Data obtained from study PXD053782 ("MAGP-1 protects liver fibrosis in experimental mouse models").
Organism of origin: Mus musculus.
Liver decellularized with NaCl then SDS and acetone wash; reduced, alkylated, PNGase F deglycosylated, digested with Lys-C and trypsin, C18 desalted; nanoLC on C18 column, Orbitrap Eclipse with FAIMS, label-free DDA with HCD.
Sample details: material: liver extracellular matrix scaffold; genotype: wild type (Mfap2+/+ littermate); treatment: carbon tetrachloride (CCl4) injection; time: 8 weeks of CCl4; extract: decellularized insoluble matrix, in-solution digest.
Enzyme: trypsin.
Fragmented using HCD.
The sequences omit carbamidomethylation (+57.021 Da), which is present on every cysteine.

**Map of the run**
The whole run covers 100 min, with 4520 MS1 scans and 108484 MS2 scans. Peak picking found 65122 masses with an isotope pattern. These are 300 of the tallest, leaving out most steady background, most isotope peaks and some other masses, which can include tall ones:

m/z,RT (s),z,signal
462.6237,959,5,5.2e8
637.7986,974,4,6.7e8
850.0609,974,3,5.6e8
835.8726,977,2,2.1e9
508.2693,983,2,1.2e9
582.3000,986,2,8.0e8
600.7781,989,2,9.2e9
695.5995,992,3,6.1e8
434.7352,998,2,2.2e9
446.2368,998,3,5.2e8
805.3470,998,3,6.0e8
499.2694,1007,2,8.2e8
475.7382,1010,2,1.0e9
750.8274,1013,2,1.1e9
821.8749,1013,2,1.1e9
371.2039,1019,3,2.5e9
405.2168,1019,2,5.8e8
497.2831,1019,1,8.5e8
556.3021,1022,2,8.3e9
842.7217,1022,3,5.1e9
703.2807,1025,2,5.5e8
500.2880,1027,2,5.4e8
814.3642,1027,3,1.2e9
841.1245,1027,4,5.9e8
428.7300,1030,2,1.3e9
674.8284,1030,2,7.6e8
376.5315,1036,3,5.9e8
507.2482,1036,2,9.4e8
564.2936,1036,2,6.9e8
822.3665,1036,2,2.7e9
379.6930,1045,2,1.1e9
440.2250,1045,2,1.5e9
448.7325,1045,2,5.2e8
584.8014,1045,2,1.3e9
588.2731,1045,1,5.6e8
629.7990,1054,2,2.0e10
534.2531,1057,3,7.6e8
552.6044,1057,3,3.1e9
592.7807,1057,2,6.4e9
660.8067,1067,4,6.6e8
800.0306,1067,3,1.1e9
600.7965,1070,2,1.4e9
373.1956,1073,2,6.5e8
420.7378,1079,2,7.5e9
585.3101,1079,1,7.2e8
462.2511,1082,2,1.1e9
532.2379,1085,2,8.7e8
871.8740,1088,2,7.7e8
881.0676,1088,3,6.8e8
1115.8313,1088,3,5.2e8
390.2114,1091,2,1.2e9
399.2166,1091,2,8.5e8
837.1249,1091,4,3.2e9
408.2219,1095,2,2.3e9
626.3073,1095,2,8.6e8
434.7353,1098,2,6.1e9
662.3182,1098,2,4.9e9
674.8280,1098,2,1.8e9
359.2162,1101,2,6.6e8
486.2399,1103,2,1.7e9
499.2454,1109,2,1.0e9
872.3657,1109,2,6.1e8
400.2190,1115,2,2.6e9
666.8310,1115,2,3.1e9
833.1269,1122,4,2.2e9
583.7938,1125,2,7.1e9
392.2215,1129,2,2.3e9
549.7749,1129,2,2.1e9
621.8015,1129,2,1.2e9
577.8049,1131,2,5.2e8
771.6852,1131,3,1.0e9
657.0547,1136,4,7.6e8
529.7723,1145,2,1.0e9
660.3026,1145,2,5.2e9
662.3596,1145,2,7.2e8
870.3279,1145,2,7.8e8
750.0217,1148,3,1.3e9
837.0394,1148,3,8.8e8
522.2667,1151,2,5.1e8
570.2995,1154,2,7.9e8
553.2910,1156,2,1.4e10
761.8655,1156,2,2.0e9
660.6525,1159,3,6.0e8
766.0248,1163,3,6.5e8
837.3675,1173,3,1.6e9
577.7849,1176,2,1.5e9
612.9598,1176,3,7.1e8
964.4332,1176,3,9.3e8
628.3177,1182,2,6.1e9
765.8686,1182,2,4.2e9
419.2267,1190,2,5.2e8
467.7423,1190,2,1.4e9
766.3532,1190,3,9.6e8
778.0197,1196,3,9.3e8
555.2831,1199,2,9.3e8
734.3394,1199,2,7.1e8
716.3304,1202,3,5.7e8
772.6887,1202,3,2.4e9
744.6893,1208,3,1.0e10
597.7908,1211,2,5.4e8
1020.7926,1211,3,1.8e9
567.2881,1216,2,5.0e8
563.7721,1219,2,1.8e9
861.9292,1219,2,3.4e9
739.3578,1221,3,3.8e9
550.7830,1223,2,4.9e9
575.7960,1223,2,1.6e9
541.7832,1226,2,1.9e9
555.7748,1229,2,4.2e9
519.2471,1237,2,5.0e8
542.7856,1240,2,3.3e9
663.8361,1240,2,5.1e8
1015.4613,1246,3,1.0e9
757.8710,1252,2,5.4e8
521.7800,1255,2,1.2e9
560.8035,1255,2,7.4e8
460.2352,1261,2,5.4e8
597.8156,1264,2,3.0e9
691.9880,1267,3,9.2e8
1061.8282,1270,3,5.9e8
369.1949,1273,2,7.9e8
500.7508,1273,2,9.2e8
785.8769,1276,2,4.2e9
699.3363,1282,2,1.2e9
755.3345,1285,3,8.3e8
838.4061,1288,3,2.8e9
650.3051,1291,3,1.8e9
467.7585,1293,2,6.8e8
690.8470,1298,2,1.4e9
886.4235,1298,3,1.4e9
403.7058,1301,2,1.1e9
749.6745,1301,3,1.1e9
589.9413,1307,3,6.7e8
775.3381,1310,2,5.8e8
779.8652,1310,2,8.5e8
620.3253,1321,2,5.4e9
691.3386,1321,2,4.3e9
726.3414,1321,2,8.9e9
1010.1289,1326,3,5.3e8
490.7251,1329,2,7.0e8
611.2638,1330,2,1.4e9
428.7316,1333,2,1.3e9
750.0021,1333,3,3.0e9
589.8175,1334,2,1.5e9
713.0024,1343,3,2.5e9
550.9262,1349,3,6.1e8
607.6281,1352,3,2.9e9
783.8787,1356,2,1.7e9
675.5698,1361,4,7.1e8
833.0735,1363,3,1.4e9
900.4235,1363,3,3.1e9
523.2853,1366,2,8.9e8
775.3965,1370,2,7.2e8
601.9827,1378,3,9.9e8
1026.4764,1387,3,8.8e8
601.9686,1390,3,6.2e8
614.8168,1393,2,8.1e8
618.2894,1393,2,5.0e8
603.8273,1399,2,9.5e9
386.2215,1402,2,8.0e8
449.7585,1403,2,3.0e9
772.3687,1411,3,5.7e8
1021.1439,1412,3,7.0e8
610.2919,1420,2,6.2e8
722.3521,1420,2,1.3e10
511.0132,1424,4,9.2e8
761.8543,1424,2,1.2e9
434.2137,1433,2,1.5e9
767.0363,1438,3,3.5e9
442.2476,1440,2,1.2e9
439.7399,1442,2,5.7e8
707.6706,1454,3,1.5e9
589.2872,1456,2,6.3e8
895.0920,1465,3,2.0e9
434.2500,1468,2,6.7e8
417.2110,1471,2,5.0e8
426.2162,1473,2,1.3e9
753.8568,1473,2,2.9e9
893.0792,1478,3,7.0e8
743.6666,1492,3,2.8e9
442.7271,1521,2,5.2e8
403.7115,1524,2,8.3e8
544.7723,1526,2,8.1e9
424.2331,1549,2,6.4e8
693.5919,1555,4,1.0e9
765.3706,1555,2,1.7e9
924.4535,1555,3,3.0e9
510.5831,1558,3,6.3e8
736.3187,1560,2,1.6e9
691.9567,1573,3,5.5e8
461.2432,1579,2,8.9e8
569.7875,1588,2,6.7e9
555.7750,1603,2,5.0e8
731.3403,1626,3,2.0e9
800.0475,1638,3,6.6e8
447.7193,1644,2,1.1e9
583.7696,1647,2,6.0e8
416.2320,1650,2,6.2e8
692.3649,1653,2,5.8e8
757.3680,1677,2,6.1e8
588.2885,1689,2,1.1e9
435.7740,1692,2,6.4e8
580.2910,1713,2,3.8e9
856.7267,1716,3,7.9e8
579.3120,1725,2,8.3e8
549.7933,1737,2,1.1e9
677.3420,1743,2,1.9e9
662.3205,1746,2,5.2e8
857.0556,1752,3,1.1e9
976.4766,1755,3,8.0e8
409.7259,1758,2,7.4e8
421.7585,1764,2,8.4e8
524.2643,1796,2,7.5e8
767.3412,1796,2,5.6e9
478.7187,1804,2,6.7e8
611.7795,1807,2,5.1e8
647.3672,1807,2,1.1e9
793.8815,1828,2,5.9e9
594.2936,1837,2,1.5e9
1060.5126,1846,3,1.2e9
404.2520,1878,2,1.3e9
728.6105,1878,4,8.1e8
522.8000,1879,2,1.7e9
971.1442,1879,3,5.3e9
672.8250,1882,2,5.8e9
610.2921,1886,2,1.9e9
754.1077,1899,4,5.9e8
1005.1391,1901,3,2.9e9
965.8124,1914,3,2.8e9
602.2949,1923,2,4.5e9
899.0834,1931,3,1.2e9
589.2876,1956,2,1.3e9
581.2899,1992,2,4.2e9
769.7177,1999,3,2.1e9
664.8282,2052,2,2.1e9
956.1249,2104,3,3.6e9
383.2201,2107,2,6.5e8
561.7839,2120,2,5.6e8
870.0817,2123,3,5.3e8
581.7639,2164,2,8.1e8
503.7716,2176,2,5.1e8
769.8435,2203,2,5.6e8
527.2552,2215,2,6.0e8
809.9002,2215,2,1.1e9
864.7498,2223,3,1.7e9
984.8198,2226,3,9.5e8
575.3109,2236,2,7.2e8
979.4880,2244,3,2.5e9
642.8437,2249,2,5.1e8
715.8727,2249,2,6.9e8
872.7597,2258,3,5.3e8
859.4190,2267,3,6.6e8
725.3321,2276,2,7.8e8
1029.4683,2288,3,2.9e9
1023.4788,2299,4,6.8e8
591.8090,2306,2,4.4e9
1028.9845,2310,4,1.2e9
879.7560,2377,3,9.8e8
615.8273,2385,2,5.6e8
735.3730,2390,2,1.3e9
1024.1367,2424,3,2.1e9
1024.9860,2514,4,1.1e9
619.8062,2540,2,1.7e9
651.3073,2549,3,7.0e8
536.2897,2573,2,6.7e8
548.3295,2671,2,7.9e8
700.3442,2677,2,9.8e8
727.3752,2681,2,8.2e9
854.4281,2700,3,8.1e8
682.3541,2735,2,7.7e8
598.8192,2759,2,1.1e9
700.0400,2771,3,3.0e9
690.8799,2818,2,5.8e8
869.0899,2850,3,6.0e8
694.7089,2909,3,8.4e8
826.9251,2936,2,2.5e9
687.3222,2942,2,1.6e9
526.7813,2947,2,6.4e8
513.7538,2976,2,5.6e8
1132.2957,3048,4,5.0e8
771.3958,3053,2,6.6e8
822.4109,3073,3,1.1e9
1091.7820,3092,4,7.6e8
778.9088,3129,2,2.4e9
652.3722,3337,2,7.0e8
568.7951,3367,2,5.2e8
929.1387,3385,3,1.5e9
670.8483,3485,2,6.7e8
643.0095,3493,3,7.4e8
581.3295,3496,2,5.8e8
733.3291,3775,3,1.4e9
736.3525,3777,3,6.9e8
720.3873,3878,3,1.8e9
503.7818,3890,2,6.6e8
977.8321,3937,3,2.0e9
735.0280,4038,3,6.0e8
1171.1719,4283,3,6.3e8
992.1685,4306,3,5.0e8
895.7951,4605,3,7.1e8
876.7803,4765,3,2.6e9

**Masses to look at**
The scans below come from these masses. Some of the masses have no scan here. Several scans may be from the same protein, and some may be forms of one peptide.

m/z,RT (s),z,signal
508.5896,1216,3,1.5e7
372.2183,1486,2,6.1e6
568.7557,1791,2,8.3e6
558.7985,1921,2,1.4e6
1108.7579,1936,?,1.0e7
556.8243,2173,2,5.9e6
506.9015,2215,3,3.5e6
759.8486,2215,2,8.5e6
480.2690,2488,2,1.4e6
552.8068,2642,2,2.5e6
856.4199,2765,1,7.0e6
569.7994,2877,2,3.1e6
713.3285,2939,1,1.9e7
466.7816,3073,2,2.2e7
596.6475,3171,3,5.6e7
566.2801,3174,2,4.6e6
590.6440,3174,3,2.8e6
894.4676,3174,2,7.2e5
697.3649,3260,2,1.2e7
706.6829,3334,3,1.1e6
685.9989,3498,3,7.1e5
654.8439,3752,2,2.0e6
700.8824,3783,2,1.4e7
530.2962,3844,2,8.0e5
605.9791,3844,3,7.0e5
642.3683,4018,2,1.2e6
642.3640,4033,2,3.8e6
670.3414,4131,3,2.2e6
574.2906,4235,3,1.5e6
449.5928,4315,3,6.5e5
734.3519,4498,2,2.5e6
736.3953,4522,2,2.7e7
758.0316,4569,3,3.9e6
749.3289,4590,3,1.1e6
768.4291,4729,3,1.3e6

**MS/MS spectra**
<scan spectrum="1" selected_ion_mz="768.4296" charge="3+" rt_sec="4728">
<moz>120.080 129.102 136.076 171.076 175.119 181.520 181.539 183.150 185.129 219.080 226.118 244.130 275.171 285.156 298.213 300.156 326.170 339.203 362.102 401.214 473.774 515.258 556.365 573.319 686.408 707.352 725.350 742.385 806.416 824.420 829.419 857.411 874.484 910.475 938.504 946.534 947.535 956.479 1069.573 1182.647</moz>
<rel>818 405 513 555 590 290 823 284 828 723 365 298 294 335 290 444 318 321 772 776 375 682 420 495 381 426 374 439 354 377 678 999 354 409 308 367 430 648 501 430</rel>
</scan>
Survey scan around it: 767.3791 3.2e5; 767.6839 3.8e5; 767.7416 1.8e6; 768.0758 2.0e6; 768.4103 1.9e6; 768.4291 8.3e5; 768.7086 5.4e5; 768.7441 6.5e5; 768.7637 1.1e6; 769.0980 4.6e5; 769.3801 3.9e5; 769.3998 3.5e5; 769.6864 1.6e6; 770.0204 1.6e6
Ranking: unidentified

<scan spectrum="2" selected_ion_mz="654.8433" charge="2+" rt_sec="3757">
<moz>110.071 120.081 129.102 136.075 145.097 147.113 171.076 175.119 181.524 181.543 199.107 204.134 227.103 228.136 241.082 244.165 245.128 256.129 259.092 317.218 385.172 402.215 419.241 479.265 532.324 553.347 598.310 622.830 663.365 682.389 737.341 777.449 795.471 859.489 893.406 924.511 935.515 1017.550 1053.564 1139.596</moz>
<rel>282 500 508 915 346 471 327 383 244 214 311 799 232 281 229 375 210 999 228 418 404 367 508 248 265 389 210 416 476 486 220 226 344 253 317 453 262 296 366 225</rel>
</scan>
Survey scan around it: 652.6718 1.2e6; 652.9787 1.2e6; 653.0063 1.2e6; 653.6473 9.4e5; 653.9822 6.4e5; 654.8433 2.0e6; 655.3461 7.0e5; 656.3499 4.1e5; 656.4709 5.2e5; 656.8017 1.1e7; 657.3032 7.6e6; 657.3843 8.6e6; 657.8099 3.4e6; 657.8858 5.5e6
Ranking:
  (fo)-VQEEIEHVIGK 85%
Source protein: Cytochrome P450 2C50 (Cyp2c50, Q91X77) (or a close relative)
What each peak is: 147.113 -> y1 | 204.134 -> y2 | 317.218 -> y3 | 553.347 -> y5 | 682.389 -> y6 | 795.471 -> y7 | 924.511 -> y8 | 1053.564 -> y9 | 256.129 -> b2 | 385.172 -> b3 | 893.406 -> b7 | 129.102 -> y1-H2O | 228.136 -> a2 | 241.082 -> internal EE-H2O | 259.092 -> internal EE | 479.265 -> internal IEHV | 110.071 -> H immonium

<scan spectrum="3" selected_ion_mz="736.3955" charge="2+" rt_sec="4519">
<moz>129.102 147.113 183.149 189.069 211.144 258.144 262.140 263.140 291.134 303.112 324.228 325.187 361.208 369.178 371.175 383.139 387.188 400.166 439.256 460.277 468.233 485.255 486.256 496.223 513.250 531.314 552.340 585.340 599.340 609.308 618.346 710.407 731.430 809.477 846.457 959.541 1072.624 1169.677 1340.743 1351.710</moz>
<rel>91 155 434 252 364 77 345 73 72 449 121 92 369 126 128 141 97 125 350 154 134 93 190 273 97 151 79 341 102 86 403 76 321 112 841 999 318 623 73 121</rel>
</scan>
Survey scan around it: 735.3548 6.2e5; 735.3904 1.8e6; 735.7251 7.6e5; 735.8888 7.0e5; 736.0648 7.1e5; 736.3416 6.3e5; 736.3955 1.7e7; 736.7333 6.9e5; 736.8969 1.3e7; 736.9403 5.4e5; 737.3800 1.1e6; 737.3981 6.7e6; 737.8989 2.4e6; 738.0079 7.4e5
Ranking:
  MGNPLLDISAVVDK 99%
Source protein: Adenosine kinase (Adk, P55264)
What each peak is: 147.113 -> y1 | 262.140 -> y2 | 361.208 -> y3 | 460.277 -> y4 | 531.314 -> y5 | 618.346 -> y6 | 731.430 -> y7 | 846.457 -> y8 | 959.541 -> y9 | 1072.624 -> y10 | 1169.677 -> y11 | 585.340 -> y11²⁺ | 1340.743 -> y13 | 189.069 -> b2 | 303.112 -> b3 | 400.166 -> b4 | 513.250 -> b5 | 129.102 -> y1-H2O | 383.139 -> b4-NH3 | 496.223 -> b5-NH3 | 609.308 -> b6-NH3 | 485.255 -> a5 | 183.149 -> internal PL-CO | 211.144 -> internal PL | 258.144 -> internal SAV | 324.228 -> internal PLL | 325.187 -> internal NPL | 387.188 -> internal DISA | 439.256 -> internal PLLD | 552.340 -> internal PLLDI

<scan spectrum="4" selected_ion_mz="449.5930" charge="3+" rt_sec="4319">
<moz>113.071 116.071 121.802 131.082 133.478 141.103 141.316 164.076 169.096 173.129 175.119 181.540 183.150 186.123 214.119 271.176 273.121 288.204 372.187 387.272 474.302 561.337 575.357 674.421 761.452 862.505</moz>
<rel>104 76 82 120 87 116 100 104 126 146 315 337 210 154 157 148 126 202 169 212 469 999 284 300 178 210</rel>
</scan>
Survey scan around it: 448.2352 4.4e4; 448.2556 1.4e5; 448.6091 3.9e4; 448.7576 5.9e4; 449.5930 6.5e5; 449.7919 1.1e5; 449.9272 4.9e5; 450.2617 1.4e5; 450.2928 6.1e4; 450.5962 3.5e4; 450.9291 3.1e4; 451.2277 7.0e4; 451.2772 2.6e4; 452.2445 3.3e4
Ranking:
  GTNVITSLSSVLR 99%
Source protein: Cytochrome P450 2C50 (Cyp2c50, Q91X77)
What each peak is: 175.119 -> y1 | 288.204 -> y2 | 387.272 -> y3 | 474.302 -> y4 | 561.337 -> y5 | 674.421 -> y6 | 761.452 -> y7 | 862.505 -> y8 | 273.121 -> b3 | 372.187 -> b4 | 271.176 -> y2-NH3 | 131.082 -> a2 | 186.123 -> internal NV-CO | 214.119 -> internal NV

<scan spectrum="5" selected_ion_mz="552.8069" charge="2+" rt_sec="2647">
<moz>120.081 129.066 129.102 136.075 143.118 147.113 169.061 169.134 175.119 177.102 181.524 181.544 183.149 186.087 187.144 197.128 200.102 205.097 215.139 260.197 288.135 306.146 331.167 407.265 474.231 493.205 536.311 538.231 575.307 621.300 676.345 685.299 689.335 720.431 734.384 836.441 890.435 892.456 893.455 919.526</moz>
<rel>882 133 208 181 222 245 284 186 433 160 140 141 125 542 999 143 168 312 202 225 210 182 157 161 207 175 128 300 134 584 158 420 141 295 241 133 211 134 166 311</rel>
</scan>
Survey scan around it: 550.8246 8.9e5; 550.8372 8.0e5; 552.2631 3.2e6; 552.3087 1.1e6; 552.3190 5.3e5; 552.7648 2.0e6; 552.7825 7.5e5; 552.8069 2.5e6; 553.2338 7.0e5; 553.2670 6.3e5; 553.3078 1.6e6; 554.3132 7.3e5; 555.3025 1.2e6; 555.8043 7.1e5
Ranking:
  GQAQAIEFLK 99%
Source protein: CAP-Gly domain-containing linker protein 2 (Clip2, Q9Z0H8)
What each peak is: 147.113 -> y1 | 260.197 -> y2 | 407.265 -> y3 | 536.311 -> y4 | 720.431 -> y6 | 919.526 -> y8 | 186.087 -> b2 | 129.102 -> y1-H2O | 169.061 -> b2-NH3 | 120.081 -> F immonium

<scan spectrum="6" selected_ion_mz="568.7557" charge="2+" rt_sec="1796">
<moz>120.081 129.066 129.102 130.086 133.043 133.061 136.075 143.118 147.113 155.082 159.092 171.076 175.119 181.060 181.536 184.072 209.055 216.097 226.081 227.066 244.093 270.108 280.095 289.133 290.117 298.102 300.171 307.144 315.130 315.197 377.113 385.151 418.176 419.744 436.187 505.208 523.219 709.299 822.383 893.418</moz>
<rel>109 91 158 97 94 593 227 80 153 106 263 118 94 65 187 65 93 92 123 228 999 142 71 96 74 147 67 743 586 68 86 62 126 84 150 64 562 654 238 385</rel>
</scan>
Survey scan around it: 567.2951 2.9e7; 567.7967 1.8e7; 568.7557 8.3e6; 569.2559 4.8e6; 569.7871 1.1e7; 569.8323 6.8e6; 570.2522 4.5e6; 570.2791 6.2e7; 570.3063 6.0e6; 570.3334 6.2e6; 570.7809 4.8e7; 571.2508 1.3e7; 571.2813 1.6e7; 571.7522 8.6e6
Ranking:
  DQALWSECK 99%
Source protein: Transmembrane 4 superfamily member 4 (Tm4sf4, Q3TMT3)
What each peak is: 147.113 -> y1 | 307.144 -> y2 | 436.187 -> y3 | 523.219 -> y4 | 709.299 -> y5 | 822.383 -> y6 | 893.418 -> y7 | 244.093 -> b2 | 315.130 -> b3 | 129.102 -> y1-H2O | 130.086 -> y1-NH3 | 289.133 -> y2-H2O | 290.117 -> y2-NH3 | 418.176 -> y3-H2O | 505.208 -> y4-H2O | 226.081 -> b2-H2O | 227.066 -> b2-NH3 | 298.102 -> b3-NH3 | 216.097 -> a2 | 300.171 -> internal LW | 377.113 -> internal SEC | 133.043 -> C(cam) immonium | 159.092 -> W immonium

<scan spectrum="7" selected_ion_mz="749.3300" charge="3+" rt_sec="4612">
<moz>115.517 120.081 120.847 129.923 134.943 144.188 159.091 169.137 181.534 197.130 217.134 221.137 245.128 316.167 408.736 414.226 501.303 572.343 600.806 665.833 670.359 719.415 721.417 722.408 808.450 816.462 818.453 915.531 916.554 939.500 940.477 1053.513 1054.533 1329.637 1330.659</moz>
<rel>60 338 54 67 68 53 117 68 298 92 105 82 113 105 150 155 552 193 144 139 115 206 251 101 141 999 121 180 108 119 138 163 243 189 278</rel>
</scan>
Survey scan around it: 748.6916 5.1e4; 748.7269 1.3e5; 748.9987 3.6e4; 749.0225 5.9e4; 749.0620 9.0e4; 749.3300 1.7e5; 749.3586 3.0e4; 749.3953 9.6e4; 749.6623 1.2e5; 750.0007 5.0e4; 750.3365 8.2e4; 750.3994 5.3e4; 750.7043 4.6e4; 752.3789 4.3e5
Ranking: none found

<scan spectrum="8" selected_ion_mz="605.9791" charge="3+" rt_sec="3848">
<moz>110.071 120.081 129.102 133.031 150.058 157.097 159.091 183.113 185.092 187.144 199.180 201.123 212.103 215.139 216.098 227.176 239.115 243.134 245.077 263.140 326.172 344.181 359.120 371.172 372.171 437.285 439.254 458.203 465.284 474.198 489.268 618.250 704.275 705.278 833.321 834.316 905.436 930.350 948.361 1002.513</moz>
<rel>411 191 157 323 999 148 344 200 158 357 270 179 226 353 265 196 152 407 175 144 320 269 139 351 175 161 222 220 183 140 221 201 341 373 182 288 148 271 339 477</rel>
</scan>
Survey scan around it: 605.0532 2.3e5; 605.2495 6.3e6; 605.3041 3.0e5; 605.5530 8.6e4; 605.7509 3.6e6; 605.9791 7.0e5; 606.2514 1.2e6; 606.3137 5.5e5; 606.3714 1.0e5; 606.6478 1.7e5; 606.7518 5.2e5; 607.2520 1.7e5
Ranking:
  (fo)-TITLEVEPSDTIENVK 30%
Source protein: Ubiquitin-ribosomal protein eS31 fusion protein (Rps27a, P62983) (or a close relative), if the peptide is right
What each peak is: 489.268 -> y4 | 1002.513 -> y9 | 243.134 -> b2 | 344.181 -> b3 | 129.102 -> y1-H2O | 326.172 -> b3-H2O | 439.254 -> b4-H2O | 215.139 -> a2

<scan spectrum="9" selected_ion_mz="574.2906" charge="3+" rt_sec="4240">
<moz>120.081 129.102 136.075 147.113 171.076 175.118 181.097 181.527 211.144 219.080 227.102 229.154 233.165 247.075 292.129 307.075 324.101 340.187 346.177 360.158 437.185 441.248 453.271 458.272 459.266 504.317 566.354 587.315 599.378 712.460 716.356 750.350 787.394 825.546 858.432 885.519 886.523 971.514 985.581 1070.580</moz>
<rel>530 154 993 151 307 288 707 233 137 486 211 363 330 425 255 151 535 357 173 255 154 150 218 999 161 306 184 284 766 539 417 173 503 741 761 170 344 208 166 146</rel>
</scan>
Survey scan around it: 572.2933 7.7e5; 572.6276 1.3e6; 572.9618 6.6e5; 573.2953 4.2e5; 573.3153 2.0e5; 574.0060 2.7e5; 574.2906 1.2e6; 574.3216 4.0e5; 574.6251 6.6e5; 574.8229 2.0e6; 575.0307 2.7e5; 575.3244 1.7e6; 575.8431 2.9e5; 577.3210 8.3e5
Ranking:
  DMLYQVLAAEEPSVR 99%
Source protein: Sepiapterin reductase (Spr, Q64105)
What each peak is: 175.118 -> y1 | 458.272 -> y4 | 587.315 -> y5 | 716.356 -> y6 | 787.394 -> y7 | 858.432 -> y8 | 971.514 -> y9 | 1070.580 -> y10 | 247.075 -> b2 | 360.158 -> b3 | 750.350 -> b6 | 441.248 -> y4-NH3 | 219.080 -> a2 | 227.102 -> internal EP | 292.129 -> internal YQ | 136.075 -> Y immonium
Another precursor seems to contribute: YCLLPEILK, charge 2, m/z 574.82; its peaks: 147.113 -> y1 | 324.101 -> b2 | 437.185 -> b3 | 599.378 -> y5 | 712.460 -> y6 | 825.546 -> y7 | 985.581 -> y8

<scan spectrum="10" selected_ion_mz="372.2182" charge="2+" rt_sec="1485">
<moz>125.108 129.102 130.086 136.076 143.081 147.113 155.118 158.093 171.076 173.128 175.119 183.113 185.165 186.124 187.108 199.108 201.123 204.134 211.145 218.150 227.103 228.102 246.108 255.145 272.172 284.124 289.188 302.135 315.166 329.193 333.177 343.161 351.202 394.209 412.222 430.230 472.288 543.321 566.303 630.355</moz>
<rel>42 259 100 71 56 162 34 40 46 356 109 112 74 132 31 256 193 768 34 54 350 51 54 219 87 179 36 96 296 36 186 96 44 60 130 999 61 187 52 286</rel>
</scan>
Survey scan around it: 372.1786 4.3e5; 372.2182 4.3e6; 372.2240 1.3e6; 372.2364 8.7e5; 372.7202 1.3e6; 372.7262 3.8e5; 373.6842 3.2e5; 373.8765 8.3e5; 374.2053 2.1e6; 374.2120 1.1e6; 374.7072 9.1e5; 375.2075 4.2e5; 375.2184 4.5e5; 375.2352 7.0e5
Ranking:
  LSIPEGK 98%
Source protein: Tyrosine-protein kinase SYK (Syk, P48025) (or a close relative)
What each peak is: 147.113 -> y1 | 204.134 -> y2 | 333.177 -> y3 | 430.230 -> y4 | 201.123 -> b2 | 129.102 -> y1-H2O | 130.086 -> y1-NH3 | 186.124 -> y2-H2O | 187.108 -> y2-NH3 | 315.166 -> y3-H2O | 412.222 -> y4-H2O | 183.113 -> b2-H2O | 173.128 -> a2 | 199.108 -> internal PE-CO | 211.145 -> internal IP | 227.103 -> internal PE | 284.124 -> internal PEG

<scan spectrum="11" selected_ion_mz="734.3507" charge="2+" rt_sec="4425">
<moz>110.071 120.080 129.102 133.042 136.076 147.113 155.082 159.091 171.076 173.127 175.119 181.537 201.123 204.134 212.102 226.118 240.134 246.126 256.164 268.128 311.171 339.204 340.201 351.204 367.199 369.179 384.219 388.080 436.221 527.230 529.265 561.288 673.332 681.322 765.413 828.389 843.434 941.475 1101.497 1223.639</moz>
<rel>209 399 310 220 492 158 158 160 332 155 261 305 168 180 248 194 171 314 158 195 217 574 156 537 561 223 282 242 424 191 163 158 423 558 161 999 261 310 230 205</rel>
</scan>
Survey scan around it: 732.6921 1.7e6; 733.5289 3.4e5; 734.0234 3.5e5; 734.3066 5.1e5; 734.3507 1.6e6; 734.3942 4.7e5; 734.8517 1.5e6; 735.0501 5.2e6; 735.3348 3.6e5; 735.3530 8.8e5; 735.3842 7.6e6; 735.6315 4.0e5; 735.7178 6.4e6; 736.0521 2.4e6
Ranking:
  (pyro)-QGVVCIFGTGDFGK 99%
Source protein: Metalloreductase STEAP4 (Steap4, Q923B6)
What each peak is: 147.113 -> y1 | 204.134 -> y2 | 351.204 -> y3 | 681.322 -> y7 | 828.389 -> y8 | 941.475 -> y9 | 1101.497 -> y10 | 268.128 -> b3 | 367.199 -> b4 | 527.230 -> b5 | 129.102 -> y1-H2O | 240.134 -> a3 | 339.204 -> a4 | 256.164 -> internal GVV | 120.080 -> F immonium | 133.042 -> C(cam) immonium

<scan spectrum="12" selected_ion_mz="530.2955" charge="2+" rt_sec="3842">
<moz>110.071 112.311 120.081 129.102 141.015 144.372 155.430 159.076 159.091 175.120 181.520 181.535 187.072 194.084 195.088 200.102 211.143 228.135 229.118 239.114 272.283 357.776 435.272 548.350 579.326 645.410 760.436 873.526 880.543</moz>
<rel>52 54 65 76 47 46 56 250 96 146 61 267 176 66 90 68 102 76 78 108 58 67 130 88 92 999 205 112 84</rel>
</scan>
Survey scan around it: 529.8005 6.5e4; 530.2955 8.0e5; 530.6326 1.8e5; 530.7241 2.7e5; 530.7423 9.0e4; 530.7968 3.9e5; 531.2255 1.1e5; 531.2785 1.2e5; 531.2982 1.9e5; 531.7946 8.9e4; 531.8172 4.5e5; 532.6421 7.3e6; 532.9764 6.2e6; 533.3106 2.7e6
Ranking:
  DAIDPLLFR 99%
Source protein: Bromodomain adjacent to zinc finger domain protein 1A (Baz1a, O88379)
What each peak is: 175.120 -> y1 | 435.272 -> y3 | 645.410 -> y5 | 760.436 -> y6 | 873.526 -> y7 | 187.072 -> b2 | 159.076 -> a2 | 211.143 -> internal PL | 229.118 -> internal ID | 120.081 -> F immonium

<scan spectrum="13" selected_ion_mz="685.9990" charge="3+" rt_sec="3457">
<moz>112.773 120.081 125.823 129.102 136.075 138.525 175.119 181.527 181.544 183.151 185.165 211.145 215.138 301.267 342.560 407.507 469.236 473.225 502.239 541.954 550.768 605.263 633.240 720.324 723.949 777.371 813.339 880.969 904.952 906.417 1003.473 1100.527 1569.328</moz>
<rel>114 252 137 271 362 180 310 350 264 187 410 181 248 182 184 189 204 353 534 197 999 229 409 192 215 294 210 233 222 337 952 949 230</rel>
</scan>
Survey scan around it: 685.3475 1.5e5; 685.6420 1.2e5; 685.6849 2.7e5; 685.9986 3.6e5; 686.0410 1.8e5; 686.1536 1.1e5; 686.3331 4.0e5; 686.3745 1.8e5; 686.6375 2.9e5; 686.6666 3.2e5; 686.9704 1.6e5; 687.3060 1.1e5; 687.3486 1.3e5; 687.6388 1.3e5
Ranking:
  CAACGLPILPPEGSDETIR 90%
Source protein: LIM domain-containing protein 1 (Limd1, Q9QXD8)
What each peak is: 175.119 -> y1 | 777.371 -> y7 | 906.417 -> y8 | 1003.473 -> y9 | 502.239 -> y9²⁺ | 1100.527 -> y10 | 550.768 -> y10²⁺ | 633.240 -> b6 | 183.151 -> internal LP-CO | 211.145 -> internal LP | 215.138 -> internal TI

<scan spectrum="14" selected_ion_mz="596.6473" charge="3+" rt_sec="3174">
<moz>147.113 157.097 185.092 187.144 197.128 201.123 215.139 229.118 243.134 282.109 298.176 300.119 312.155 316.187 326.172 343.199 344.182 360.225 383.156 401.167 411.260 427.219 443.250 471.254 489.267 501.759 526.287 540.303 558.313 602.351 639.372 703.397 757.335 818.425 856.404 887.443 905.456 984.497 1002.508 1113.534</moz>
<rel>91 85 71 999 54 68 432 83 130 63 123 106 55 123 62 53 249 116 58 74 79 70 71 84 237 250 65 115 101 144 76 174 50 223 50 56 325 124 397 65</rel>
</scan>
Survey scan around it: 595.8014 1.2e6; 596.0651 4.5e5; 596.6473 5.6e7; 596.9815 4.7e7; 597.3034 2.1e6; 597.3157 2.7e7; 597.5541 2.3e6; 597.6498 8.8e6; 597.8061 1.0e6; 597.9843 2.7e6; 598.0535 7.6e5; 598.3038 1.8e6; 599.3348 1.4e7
Ranking:
  TITLEVEPSDTIENVK 99%
Source protein: Ubiquitin-ribosomal protein eS31 fusion protein (Rps27a, P62983) (or a close relative)
What each peak is: 147.113 -> y1 | 360.225 -> y3 | 489.267 -> y4 | 602.351 -> y5 | 703.397 -> y6 | 818.425 -> y7 | 905.456 -> y8 | 1002.508 -> y9 | 501.759 -> y9²⁺ | 215.139 -> b2 | 316.187 -> b3 | 558.313 -> b5 | 343.199 -> y3-NH3 | 471.254 -> y4-H2O | 887.443 -> y8-H2O | 984.497 -> y9-H2O | 1113.534 -> y10-H2O | 197.128 -> b2-H2O | 298.176 -> b3-H2O | 411.260 -> b4-H2O | 540.303 -> b5-H2O | 639.372 -> b6-H2O | 187.144 -> a2 | 157.097 -> internal PS-CO | 185.092 -> internal PS | 201.123 -> internal EV-CO | 229.118 -> internal EV | 243.134 -> internal LE | 282.109 -> internal PSD-H2O | 300.119 -> internal PSD | 326.172 -> internal VEP | 344.182 -> internal TLE | 401.167 -> internal PSDT | 443.250 -> internal TLEV

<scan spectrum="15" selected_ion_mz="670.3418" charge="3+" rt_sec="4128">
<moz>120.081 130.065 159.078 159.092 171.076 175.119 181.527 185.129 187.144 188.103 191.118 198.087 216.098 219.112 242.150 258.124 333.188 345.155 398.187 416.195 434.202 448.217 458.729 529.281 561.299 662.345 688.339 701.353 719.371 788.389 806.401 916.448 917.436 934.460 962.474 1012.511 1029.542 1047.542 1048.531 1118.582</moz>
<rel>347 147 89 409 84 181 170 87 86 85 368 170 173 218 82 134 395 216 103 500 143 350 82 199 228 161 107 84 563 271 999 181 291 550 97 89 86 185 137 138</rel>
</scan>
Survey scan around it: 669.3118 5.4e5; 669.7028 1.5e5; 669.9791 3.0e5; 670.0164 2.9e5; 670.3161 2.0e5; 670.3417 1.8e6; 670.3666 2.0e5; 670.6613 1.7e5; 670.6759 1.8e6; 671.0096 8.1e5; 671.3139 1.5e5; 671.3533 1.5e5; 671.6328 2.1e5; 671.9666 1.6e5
Ranking:
  AFNTISAWALQSGTLDASR 99%
Source protein: Metalloreductase STEAP4 (Steap4, Q923B6)
What each peak is: 175.119 -> y1 | 333.188 -> y3 | 448.217 -> y4 | 561.299 -> y5 | 662.345 -> y6 | 719.371 -> y7 | 806.401 -> y8 | 934.460 -> y9 | 1047.542 -> y10 | 1118.582 -> y11 | 219.112 -> b2 | 434.202 -> b4 | 962.474 -> b9 | 216.098 -> y4-NH3²⁺ | 701.353 -> y7-H2O | 788.389 -> y8-H2O | 916.448 -> y9-H2O | 917.436 -> y9-NH3 | 458.729 -> y9-H2O²⁺ | 1029.542 -> y10-H2O | 416.195 -> b4-H2O | 529.281 -> b5-H2O | 191.118 -> a2 | 159.078 -> internal SA | 185.129 -> internal AL | 242.150 -> internal LQ | 258.124 -> internal AW | 345.155 -> internal SAW | 120.081 -> F immonium | 159.092 -> W immonium

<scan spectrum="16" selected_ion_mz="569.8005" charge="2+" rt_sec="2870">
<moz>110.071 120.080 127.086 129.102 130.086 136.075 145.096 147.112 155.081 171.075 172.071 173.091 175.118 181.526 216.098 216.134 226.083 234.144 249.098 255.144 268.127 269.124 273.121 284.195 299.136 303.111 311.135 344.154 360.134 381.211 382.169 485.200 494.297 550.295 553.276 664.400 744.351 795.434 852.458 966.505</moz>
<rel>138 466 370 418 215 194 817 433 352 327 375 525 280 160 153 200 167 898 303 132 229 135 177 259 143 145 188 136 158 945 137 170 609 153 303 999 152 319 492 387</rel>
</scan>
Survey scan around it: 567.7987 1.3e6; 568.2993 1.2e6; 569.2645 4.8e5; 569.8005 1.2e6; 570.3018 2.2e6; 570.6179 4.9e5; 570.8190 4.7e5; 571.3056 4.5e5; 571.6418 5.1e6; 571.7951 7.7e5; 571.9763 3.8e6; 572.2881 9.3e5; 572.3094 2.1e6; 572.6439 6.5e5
Ranking:
  ATNGMGIIFSK 99%
Source protein: Cytochrome P450 2C50 (Cyp2c50, Q91X77)
What each peak is: 147.112 -> y1 | 234.144 -> y2 | 381.211 -> y3 | 494.297 -> y4 | 664.400 -> y6 | 795.434 -> y7 | 852.458 -> y8 | 966.505 -> y9 | 173.091 -> b2 | 344.154 -> b4 | 129.102 -> y1-H2O | 130.086 -> y1-NH3 | 216.134 -> y2-H2O | 155.081 -> b2-H2O | 269.124 -> b3-H2O | 145.096 -> a2 | 172.071 -> internal NG | 216.098 -> internal TN | 284.195 -> internal GII | 303.111 -> internal NGM | 360.134 -> internal NGMG | 120.080 -> F immonium

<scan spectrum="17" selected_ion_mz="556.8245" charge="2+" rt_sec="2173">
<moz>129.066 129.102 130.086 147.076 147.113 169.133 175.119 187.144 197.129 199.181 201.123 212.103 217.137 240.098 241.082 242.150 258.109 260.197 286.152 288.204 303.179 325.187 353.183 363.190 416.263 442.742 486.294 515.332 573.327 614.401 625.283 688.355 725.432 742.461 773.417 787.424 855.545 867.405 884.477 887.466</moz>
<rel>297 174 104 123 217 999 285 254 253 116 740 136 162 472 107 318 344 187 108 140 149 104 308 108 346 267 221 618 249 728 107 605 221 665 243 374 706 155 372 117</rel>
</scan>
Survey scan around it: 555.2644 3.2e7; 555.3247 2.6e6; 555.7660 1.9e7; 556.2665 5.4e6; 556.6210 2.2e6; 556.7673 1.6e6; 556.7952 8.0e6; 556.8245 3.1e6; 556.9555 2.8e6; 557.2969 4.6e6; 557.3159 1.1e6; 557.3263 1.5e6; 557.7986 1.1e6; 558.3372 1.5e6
Ranking:
  EQLQVVLQR 99%
Source protein: Tripartite motif-containing protein 12A (Trim12a, Q99PQ1)
What each peak is: 175.119 -> y1 | 303.179 -> y2 | 416.263 -> y3 | 515.332 -> y4 | 614.401 -> y5 | 742.461 -> y6 | 855.545 -> y7 | 258.109 -> b2 | 286.152 -> y2-NH3 | 725.432 -> y6-NH3 | 240.098 -> b2-H2O | 241.082 -> b2-NH3 | 353.183 -> b3-H2O | 242.150 -> internal QL
Another precursor seems to contribute: DIPVDSPELK, charge 2, m/z 556.80; its peaks: 147.113 -> y1 | 260.197 -> y2 | 486.294 -> y4 | 573.327 -> y5 | 688.355 -> y6 | 787.424 -> y7 | 884.477 -> y8

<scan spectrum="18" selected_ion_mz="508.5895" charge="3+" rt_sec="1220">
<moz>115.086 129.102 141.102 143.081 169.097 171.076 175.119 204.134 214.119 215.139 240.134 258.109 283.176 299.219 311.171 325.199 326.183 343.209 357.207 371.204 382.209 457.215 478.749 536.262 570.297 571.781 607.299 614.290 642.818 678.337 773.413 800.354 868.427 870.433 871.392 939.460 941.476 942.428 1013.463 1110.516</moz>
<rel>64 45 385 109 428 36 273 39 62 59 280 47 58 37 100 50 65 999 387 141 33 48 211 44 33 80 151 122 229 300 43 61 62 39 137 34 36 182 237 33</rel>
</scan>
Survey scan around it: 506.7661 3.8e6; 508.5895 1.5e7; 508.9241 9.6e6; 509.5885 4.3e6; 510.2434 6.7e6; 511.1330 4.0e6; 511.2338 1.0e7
Ranking:
  APAAAADAGDVRDPAR 99%
Source protein: Uncharacterized protein C1orf198 homolog (Q8C3W1)
What each peak is: 175.119 -> y1 | 343.209 -> y3 | 357.207 -> y6²⁺ | 478.749 -> y9²⁺ | 536.262 -> y10²⁺ | 571.781 -> y11²⁺ | 607.299 -> y12²⁺ | 642.818 -> y13²⁺ | 678.337 -> y14²⁺ | 169.097 -> b2 | 240.134 -> b3 | 311.171 -> b4 | 382.209 -> b5 | 325.199 -> y3-H2O | 326.183 -> y3-NH3 | 868.427 -> y8-NH3 | 939.460 -> y9-NH3 | 141.102 -> a2 | 283.176 -> a4 | 115.086 -> internal AA-CO | 143.081 -> internal AA | 214.119 -> internal AAA | 258.109 -> internal AAD | 371.204 -> internal DVR

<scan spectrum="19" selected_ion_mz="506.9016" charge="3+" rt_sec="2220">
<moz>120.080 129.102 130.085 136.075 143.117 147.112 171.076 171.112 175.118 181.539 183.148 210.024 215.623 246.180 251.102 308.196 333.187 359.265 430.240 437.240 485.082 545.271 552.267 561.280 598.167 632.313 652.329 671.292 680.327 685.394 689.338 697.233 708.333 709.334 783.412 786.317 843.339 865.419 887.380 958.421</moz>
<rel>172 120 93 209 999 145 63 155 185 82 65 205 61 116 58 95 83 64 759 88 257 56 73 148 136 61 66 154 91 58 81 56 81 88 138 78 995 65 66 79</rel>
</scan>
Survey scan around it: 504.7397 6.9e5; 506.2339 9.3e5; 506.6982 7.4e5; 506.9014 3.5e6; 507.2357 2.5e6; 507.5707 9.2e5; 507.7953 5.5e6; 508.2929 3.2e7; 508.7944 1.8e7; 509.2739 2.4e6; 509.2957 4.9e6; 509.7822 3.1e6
Ranking:
  YDPPLEDGAMPSAR 90%
Source protein: F-actin-capping protein subunit beta (Capzb, P47757)
What each peak is: 175.118 -> y1 | 333.187 -> y3 | 430.240 -> y4 | 215.623 -> y4²⁺ | 561.280 -> y5 | 632.313 -> y6 | 689.338 -> y7 | 887.380 -> b8 | 958.421 -> b9 | 251.102 -> a2 | 308.196 -> internal PPL | 437.240 -> internal PPLE | 552.267 -> internal PPLED | 136.075 -> Y immonium

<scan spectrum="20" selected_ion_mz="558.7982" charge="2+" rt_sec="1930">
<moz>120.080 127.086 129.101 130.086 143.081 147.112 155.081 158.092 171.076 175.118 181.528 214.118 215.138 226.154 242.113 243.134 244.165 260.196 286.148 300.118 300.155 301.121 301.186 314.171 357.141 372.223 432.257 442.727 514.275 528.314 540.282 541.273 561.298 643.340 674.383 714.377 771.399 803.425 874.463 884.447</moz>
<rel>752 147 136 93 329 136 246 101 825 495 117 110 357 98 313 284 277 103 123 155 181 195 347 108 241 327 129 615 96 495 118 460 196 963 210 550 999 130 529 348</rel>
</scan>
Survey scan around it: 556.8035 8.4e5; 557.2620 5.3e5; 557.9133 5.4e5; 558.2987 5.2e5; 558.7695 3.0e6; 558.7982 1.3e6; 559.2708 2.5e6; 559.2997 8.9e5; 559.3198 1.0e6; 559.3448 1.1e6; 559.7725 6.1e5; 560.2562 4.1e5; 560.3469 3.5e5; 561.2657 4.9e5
Ranking:
  LEAELEAVSR 99%
Source protein: CAP-Gly domain-containing linker protein 2 (Clip2, Q9Z0H8)
What each peak is: 175.118 -> y1 | 432.257 -> y4 | 561.298 -> y5 | 674.383 -> y6 | 803.425 -> y7 | 874.463 -> y8 | 243.134 -> b2 | 314.171 -> b3 | 158.092 -> y1-NH3 | 215.138 -> a2 | 300.155 -> internal EAV

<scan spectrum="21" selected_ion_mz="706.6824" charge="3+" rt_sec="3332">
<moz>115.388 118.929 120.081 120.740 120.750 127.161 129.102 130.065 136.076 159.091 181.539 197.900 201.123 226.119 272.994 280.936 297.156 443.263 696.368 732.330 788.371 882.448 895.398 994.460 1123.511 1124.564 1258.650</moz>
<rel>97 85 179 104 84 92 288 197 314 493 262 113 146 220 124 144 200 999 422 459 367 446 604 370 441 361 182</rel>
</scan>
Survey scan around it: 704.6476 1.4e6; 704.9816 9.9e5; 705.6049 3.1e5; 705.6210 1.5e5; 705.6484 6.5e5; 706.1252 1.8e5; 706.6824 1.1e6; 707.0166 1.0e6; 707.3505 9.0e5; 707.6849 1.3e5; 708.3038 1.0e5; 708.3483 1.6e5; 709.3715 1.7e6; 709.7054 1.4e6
Ranking:
  KPAGVDQWLEVYCEPQAK 90%
Source protein: DNA repair protein complementing XP-C cells homolog (Xpc, P51612)
What each peak is: 443.263 -> y4 | 732.330 -> y6 | 895.398 -> y7 | 994.460 -> y8 | 1123.511 -> y9 | 696.368 -> b7 | 882.448 -> b8 | 1124.564 -> b10 | 129.102 -> y1-H2O | 201.123 -> y2-NH3 | 226.119 -> internal PQ | 297.156 -> internal PQA | 136.076 -> Y immonium | 159.091 -> W immonium

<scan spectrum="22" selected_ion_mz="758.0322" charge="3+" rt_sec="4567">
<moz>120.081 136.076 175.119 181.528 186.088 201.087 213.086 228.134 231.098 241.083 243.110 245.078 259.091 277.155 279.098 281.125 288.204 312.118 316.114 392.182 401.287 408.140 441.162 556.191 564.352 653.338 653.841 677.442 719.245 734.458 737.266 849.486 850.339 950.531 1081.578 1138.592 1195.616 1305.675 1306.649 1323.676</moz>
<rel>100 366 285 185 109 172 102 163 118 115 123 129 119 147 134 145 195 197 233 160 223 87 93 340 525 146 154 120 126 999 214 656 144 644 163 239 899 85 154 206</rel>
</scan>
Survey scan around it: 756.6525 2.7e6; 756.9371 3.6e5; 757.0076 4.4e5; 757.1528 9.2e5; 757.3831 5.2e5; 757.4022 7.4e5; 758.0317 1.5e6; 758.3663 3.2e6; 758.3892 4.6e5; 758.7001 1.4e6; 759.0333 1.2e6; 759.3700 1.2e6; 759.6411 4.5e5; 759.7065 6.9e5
Ranking:
  EEAEDYLVQGGMTDGLYLLR 99%
Source protein: Tyrosine-protein kinase SYK (Syk, P48025)
What each peak is: 175.119 -> y1 | 288.204 -> y2 | 401.287 -> y3 | 564.352 -> y4 | 677.442 -> y5 | 734.458 -> y6 | 849.486 -> y7 | 950.531 -> y8 | 1081.578 -> y9 | 1138.592 -> y10 | 1195.616 -> y11 | 1323.676 -> y12 | 259.091 -> b2 | 737.266 -> b6 | 850.339 -> b7 | 1305.675 -> y12-H2O | 1306.649 -> y12-NH3 | 653.338 -> y12-H2O²⁺ | 241.083 -> b2-H2O | 312.118 -> b3-H2O | 441.162 -> b4-H2O | 556.191 -> b5-H2O | 719.245 -> b6-H2O | 231.098 -> a2 | 186.088 -> internal QG | 201.087 -> internal EA | 228.134 -> internal VQ | 243.110 -> internal QGG | 245.078 -> internal ED | 277.155 -> internal YL | 279.098 -> internal DY | 316.114 -> internal AED | 392.182 -> internal DYL | 408.140 -> internal EDY | 136.076 -> Y immonium | 653.841 -> y12-H2O²⁺ 13C

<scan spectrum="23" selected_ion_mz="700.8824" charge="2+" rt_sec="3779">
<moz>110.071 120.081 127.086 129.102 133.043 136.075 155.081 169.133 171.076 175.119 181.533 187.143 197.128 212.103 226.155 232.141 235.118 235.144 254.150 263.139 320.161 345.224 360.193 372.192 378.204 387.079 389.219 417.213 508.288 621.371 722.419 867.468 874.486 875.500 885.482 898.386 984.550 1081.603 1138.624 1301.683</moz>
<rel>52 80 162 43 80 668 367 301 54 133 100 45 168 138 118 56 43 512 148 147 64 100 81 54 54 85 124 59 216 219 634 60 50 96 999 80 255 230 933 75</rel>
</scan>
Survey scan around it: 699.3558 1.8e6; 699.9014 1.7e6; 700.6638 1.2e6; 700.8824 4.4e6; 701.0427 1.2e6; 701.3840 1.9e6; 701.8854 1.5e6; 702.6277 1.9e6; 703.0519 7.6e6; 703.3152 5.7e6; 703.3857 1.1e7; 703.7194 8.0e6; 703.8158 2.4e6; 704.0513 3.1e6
Ranking:
  VYGPVYTLYLGR 99%
Source protein: Cytochrome P450 2C50 (Cyp2c50, Q91X77) (or a close relative)
What each peak is: 175.119 -> y1 | 232.141 -> y2 | 345.224 -> y3 | 508.288 -> y4 | 621.371 -> y5 | 722.419 -> y6 | 885.482 -> y7 | 984.550 -> y8 | 1081.603 -> y9 | 1138.624 -> y10 | 1301.683 -> y11 | 263.139 -> b2 | 320.161 -> b3 | 417.213 -> b4 | 867.468 -> y7-H2O | 235.144 -> a2 | 389.219 -> a4 | 127.086 -> internal GP-CO | 155.081 -> internal GP | 169.133 -> internal PV-CO | 197.128 -> internal PV | 254.150 -> internal GPV | 360.193 -> internal PVY | 378.204 -> internal YTL | 136.075 -> Y immonium

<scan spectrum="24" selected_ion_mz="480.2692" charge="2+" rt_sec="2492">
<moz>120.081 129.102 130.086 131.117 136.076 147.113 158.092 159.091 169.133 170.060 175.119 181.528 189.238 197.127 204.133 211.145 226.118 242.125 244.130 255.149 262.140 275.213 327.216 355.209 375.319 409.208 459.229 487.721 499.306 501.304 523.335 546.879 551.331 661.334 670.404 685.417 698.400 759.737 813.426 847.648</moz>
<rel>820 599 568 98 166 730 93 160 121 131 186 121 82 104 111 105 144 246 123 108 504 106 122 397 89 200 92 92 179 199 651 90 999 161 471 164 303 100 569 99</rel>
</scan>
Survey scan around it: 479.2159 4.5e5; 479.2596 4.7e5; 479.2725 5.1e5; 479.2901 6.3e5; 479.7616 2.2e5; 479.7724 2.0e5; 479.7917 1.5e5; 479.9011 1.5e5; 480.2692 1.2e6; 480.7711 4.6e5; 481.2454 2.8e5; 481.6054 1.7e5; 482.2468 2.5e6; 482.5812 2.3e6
Ranking:
  (fo)-GRIPVFDK 40%
  (fo)-GRLPVFDK 40%
The I/L forms fit the peaks equally well.
Source protein: Cytochrome P450 2C50 (Cyp2c50, Q91X77) (or a close relative)
What each peak is under the best match: 147.113 -> y1 | 262.140 -> y2 | 409.208 -> y3 | 242.125 -> b2 | 355.209 -> b3 | 551.331 -> b5 | 698.400 -> b6 | 813.426 -> b7 | 129.102 -> y1-H2O | 130.086 -> y1-NH3 | 244.130 -> y2-H2O | 327.216 -> a3 | 523.335 -> a5 | 670.404 -> a6 | 169.133 -> internal PV-CO | 197.127 -> internal PV | 211.145 -> internal IP | 120.081 -> F immonium

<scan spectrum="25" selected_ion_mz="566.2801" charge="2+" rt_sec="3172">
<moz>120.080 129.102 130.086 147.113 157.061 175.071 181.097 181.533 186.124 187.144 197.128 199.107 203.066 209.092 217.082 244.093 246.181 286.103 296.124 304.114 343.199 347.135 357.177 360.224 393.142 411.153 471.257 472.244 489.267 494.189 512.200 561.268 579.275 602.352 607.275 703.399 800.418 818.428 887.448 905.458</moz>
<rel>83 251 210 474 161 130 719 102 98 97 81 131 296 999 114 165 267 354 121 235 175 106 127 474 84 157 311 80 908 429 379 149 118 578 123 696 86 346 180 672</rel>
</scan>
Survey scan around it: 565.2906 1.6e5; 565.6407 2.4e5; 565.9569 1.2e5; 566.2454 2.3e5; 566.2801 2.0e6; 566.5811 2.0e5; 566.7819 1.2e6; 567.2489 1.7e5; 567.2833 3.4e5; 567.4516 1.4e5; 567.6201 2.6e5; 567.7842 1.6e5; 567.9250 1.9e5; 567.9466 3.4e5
Compared with scan 14, this peptide measures about 656.37 Da lighter. Shared peaks include scan 14's y1, y3, y4, y5, y6, y7 and y8.
Ranking:
  EPSDTIENVK 99%
Source protein: Ubiquitin-ribosomal protein eS31 fusion protein (Rps27a, P62983) (or a close relative)
What each peak is: 147.113 -> y1 | 246.181 -> y2 | 360.224 -> y3 | 489.267 -> y4 | 602.352 -> y5 | 703.399 -> y6 | 818.428 -> y7 | 905.458 -> y8 | 129.102 -> y1-H2O | 130.086 -> y1-NH3 | 343.199 -> y3-NH3 | 471.257 -> y4-H2O | 472.244 -> y4-NH3 | 800.418 -> y7-H2O | 887.448 -> y8-H2O | 209.092 -> b2-H2O | 296.124 -> b3-H2O | 411.153 -> b4-H2O | 512.200 -> b5-H2O | 199.107 -> a2 | 175.071 -> internal SD-CO | 203.066 -> internal SD | 217.082 -> internal DT | 244.093 -> internal EN | 286.103 -> internal SDT-H2O | 304.114 -> internal SDT | 357.177 -> internal IEN

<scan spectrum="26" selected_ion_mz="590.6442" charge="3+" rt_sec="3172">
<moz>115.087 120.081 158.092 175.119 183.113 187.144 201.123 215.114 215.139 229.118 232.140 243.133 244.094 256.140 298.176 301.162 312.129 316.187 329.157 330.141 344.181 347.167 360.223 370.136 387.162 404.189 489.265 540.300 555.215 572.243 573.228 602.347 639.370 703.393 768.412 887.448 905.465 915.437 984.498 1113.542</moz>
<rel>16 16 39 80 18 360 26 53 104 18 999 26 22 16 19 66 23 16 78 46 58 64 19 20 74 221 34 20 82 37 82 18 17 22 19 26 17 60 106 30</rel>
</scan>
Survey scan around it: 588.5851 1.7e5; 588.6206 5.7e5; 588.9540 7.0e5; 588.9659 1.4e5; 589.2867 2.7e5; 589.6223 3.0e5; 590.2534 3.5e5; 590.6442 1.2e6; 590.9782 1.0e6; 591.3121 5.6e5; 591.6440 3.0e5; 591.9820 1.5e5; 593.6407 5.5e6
Ranking:
  TITLEVEPSD(-h2o)TIENVK 40%
  TITLEVEPS(-h2o)DTIENVK 20%
  TITLE(-h2o)VEPSDTIENVK 15%
  TITLEVE(-h2o)PSDTIENVK 5%
The fragments leave the site open.
Source protein: Ubiquitin-ribosomal protein eS31 fusion protein (Rps27a, P62983) (or a close relative), if the peptide is right
What each peak is under the best match: 360.223 -> y3 | 489.265 -> y4 | 602.347 -> y5 | 703.393 -> y6 | 887.448 -> y8 | 984.498 -> y9 | 1113.542 -> y10 | 215.139 -> b2 | 316.187 -> b3 | 298.176 -> b3-H2O | 540.300 -> b5-H2O | 639.370 -> b6-H2O | 768.412 -> b7-H2O | 187.144 -> a2 | 344.181 -> internal TLE

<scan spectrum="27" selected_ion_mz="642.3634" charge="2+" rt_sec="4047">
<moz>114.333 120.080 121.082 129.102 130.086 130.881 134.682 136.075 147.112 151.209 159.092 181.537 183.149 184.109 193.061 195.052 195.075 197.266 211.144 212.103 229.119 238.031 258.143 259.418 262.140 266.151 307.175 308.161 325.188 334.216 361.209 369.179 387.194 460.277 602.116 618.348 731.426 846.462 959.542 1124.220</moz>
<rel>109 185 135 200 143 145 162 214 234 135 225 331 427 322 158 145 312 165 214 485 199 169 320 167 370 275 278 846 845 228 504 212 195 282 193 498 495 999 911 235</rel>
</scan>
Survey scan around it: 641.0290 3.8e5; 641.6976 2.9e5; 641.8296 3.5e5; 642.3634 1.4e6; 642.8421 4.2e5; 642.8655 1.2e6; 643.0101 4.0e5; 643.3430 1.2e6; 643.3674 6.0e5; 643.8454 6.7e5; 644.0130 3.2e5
Compared with scan 3, this peptide measures about 188.06 Da lighter. Recurring here: scan 3's y1, y2, y3, y4, y6, y7, y8 and y9. Shifted by that mass: that scan's b4 to 212.103 (b2 here), b5 to 325.188 (b3 here).
Ranking:
  NPLLDISAVVDK 99%
Source protein: Adenosine kinase (Adk, P55264)
What each peak is: 147.112 -> y1 | 262.140 -> y2 | 361.209 -> y3 | 460.277 -> y4 | 618.348 -> y6 | 731.426 -> y7 | 846.462 -> y8 | 959.542 -> y9 | 212.103 -> b2 | 325.188 -> b3 | 129.102 -> y1-H2O | 130.086 -> y1-NH3 | 195.075 -> b2-NH3 | 307.175 -> b3-H2O | 308.161 -> b3-NH3 | 184.109 -> a2 | 183.149 -> internal PL-CO | 211.144 -> internal PL | 229.119 -> internal LD | 258.143 -> internal SAV

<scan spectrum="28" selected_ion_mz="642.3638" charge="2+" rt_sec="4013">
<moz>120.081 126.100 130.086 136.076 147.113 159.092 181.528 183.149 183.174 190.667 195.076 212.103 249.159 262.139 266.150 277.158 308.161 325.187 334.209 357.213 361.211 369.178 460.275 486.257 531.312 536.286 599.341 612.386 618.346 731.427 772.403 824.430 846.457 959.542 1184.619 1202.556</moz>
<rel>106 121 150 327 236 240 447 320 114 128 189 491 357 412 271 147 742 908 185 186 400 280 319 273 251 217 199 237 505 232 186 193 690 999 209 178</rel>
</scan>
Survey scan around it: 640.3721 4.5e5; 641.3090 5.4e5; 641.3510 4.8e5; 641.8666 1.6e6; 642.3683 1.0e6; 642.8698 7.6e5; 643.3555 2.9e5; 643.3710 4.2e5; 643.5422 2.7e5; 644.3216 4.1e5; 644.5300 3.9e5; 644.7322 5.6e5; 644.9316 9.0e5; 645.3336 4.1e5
Same precursor as scan 27. The peaks in common include that scan's y1, y2, y3, y4, y6, y7, y8 and y9.
Ranking:
  NPLLDISAVVDK 99%
Source protein: Adenosine kinase (Adk, P55264)
What each peak is: 147.113 -> y1 | 262.139 -> y2 | 361.211 -> y3 | 460.275 -> y4 | 531.312 -> y5 | 618.346 -> y6 | 731.427 -> y7 | 846.457 -> y8 | 959.542 -> y9 | 212.103 -> b2 | 325.187 -> b3 | 130.086 -> y1-NH3 | 357.213 -> y7-H2O²⁺ | 195.076 -> b2-NH3 | 308.161 -> b3-NH3

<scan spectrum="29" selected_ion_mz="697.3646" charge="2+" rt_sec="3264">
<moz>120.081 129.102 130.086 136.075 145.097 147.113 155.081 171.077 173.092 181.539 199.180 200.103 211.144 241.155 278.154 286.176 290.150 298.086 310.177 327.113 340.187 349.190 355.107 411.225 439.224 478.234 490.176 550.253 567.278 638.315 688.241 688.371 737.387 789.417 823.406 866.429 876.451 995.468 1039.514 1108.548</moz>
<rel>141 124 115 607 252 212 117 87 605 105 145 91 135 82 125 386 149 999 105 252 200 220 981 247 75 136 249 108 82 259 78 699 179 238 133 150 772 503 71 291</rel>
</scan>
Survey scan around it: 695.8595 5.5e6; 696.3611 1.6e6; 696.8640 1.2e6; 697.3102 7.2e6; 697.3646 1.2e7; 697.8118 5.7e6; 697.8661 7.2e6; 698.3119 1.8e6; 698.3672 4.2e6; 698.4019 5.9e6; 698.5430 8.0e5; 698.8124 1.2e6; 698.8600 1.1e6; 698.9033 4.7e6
Ranking:
  TALIEEVAQEYK 99%
Source protein: Tripartite motif-containing protein 12A (Trim12a, Q99PQ1)
What each peak is: 147.113 -> y1 | 310.177 -> y2 | 439.224 -> y3 | 567.278 -> y4 | 638.315 -> y5 | 737.387 -> y6 | 866.429 -> y7 | 995.468 -> y8 | 1108.548 -> y9 | 173.092 -> b2 | 286.176 -> b3 | 129.102 -> y1-H2O | 130.086 -> y1-NH3 | 550.253 -> y4-NH3 | 155.081 -> b2-H2O | 145.097 -> a2 | 200.103 -> internal AQ | 136.075 -> Y immonium

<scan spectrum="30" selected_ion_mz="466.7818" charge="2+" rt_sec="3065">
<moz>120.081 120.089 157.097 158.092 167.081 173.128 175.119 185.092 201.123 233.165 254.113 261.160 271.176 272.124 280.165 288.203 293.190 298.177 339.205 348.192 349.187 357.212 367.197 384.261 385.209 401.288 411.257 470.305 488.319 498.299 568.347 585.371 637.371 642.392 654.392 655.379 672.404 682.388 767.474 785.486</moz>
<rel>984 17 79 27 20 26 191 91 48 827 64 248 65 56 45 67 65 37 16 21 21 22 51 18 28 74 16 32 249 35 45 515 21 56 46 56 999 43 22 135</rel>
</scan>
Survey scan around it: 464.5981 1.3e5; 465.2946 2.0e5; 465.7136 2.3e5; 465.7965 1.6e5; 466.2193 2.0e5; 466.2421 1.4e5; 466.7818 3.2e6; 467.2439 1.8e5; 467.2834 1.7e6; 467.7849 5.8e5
Ranking:
  FLSPSILR 99%
Source protein: Metalloreductase STEAP4 (Steap4, Q923B6)
What each peak is: 175.119 -> y1 | 288.203 -> y2 | 401.288 -> y3 | 488.319 -> y4 | 585.371 -> y5 | 293.190 -> y5²⁺ | 672.404 -> y6 | 785.486 -> y7 | 261.160 -> b2 | 348.192 -> b3 | 158.092 -> y1-NH3 | 271.176 -> y2-NH3 | 384.261 -> y3-NH3 | 470.305 -> y4-H2O | 568.347 -> y5-NH3 | 654.392 -> y6-H2O | 655.379 -> y6-NH3 | 767.474 -> y7-H2O | 233.165 -> a2 | 157.097 -> internal SP-CO | 167.081 -> internal SP-H2O | 173.128 -> internal LS-CO | 185.092 -> internal SP | 201.123 -> internal LS | 254.113 -> internal SPS-H2O | 272.124 -> internal SPS | 280.165 -> internal LSP-H2O | 298.177 -> internal LSP | 385.209 -> internal LSPS | 411.257 -> internal PSIL | 120.081 -> F immonium

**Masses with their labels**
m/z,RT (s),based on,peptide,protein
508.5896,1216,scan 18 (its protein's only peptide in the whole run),APAAAADAGDVRDPAR,Uncharacterized protein C1orf198 homolog (Q8C3W1) (rests on one peptide)
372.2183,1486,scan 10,LSIPEGK,Syk (or a close relative)
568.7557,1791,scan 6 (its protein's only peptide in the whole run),DQALWSECK,Tm4sf4 (rests on one peptide)
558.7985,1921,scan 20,LEAELEAVSR,Clip2
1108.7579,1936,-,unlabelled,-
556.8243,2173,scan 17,EQLQVVLQR,Trim12a
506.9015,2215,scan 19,YDPPLEDGAMPSAR,Capzb
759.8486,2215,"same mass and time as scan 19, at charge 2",YDPPLEDGAMPSAR,Capzb
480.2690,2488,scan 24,(fo)-GRIPVFDK (I or L uncertain),Cyp2c50 (or a close relative)
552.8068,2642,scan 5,GQAQAIEFLK,Clip2
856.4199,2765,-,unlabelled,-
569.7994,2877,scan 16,ATNGMGIIFSK,Cyp2c50
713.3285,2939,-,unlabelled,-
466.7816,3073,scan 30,FLSPSILR,Steap4
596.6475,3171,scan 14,TITLEVEPSDTIENVK,Rps27a (or a close relative)
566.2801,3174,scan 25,EPSDTIENVK,Rps27a (or a close relative)
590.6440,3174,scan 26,TITLEVEPSD(-h2o)TIENVK (only a guess),"Rps27a (or a close relative), if the peptide is right"
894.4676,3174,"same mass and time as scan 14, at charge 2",TITLEVEPSDTIENVK,Rps27a (or a close relative)
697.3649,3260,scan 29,TALIEEVAQEYK,Trim12a
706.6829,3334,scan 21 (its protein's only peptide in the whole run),KPAGVDQWLEVYCEPQAK,Xpc (rests on one peptide)
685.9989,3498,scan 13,CAACGLPILPPEGSDETIR,Limd1
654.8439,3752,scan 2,(fo)-VQEEIEHVIGK,Cyp2c50 (or a close relative)
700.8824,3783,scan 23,VYGPVYTLYLGR,Cyp2c50 (or a close relative)
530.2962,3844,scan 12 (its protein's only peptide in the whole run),DAIDPLLFR,Baz1a (rests on one peptide)
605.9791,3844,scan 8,(fo)-TITLEVEPSDTIENVK (only a guess),"Rps27a (or a close relative), if the peptide is right"
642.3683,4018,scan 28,NPLLDISAVVDK,Adk
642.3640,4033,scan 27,NPLLDISAVVDK,Adk
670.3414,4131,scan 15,AFNTISAWALQSGTLDASR,Steap4
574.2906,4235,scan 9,DMLYQVLAAEEPSVR,Spr
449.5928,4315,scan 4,GTNVITSLSSVLR,Cyp2c50
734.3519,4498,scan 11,(pyro)-QGVVCIFGTGDFGK,Steap4
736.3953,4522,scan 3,MGNPLLDISAVVDK,Adk
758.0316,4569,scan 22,EEAEDYLVQGGMTDGLYLLR,Syk
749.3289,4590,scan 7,unlabelled,-
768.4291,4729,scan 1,unlabelled,-

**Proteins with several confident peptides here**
- Scans 2, 4, 16, 23 and 24: 5 peptides of Cytochrome P450 2C50 (Cyp2c50, Q91X77). These scans cover residues 60-71, 98-116, 323-333 and 384-396 of its 490 residues. 3 of the peptides could also come from a close relative.
- Scans 3, 27 and 28: 2 peptides of Adenosine kinase (Adk, P55264). These scans cover residues 28-41 of its 361 residues.
- Scans 5 and 20: 2 peptides of CAP-Gly domain-containing linker protein 2 (Clip2, Q9Z0H8). These scans cover residues 745-754 and 878-887 of its 1047 residues.
- Scans 10 and 22: 2 peptides of Tyrosine-protein kinase SYK (Syk, P48025). These scans cover residues 22-41 and 225-231 of its 629 residues. 1 of the peptides could also come from a close relative.
- Scans 11, 15 and 30: 3 peptides of Metalloreductase STEAP4 (Steap4, Q923B6). These scans cover residues 19-32, 133-151 and 406-413 of its 470 residues.
- Scans 14 and 25: 2 peptides of Ubiquitin-ribosomal protein eS31 fusion protein (Rps27a, P62983). These scans cover residues 12-27 of its 156 residues. Each could also come from a close relative. Scans 8 and 26 may belong here too.
- Scans 17 and 29: 2 peptides of Tripartite motif-containing protein 12A (Trim12a, Q99PQ1). These scans cover residues 129-149 of its 284 residues.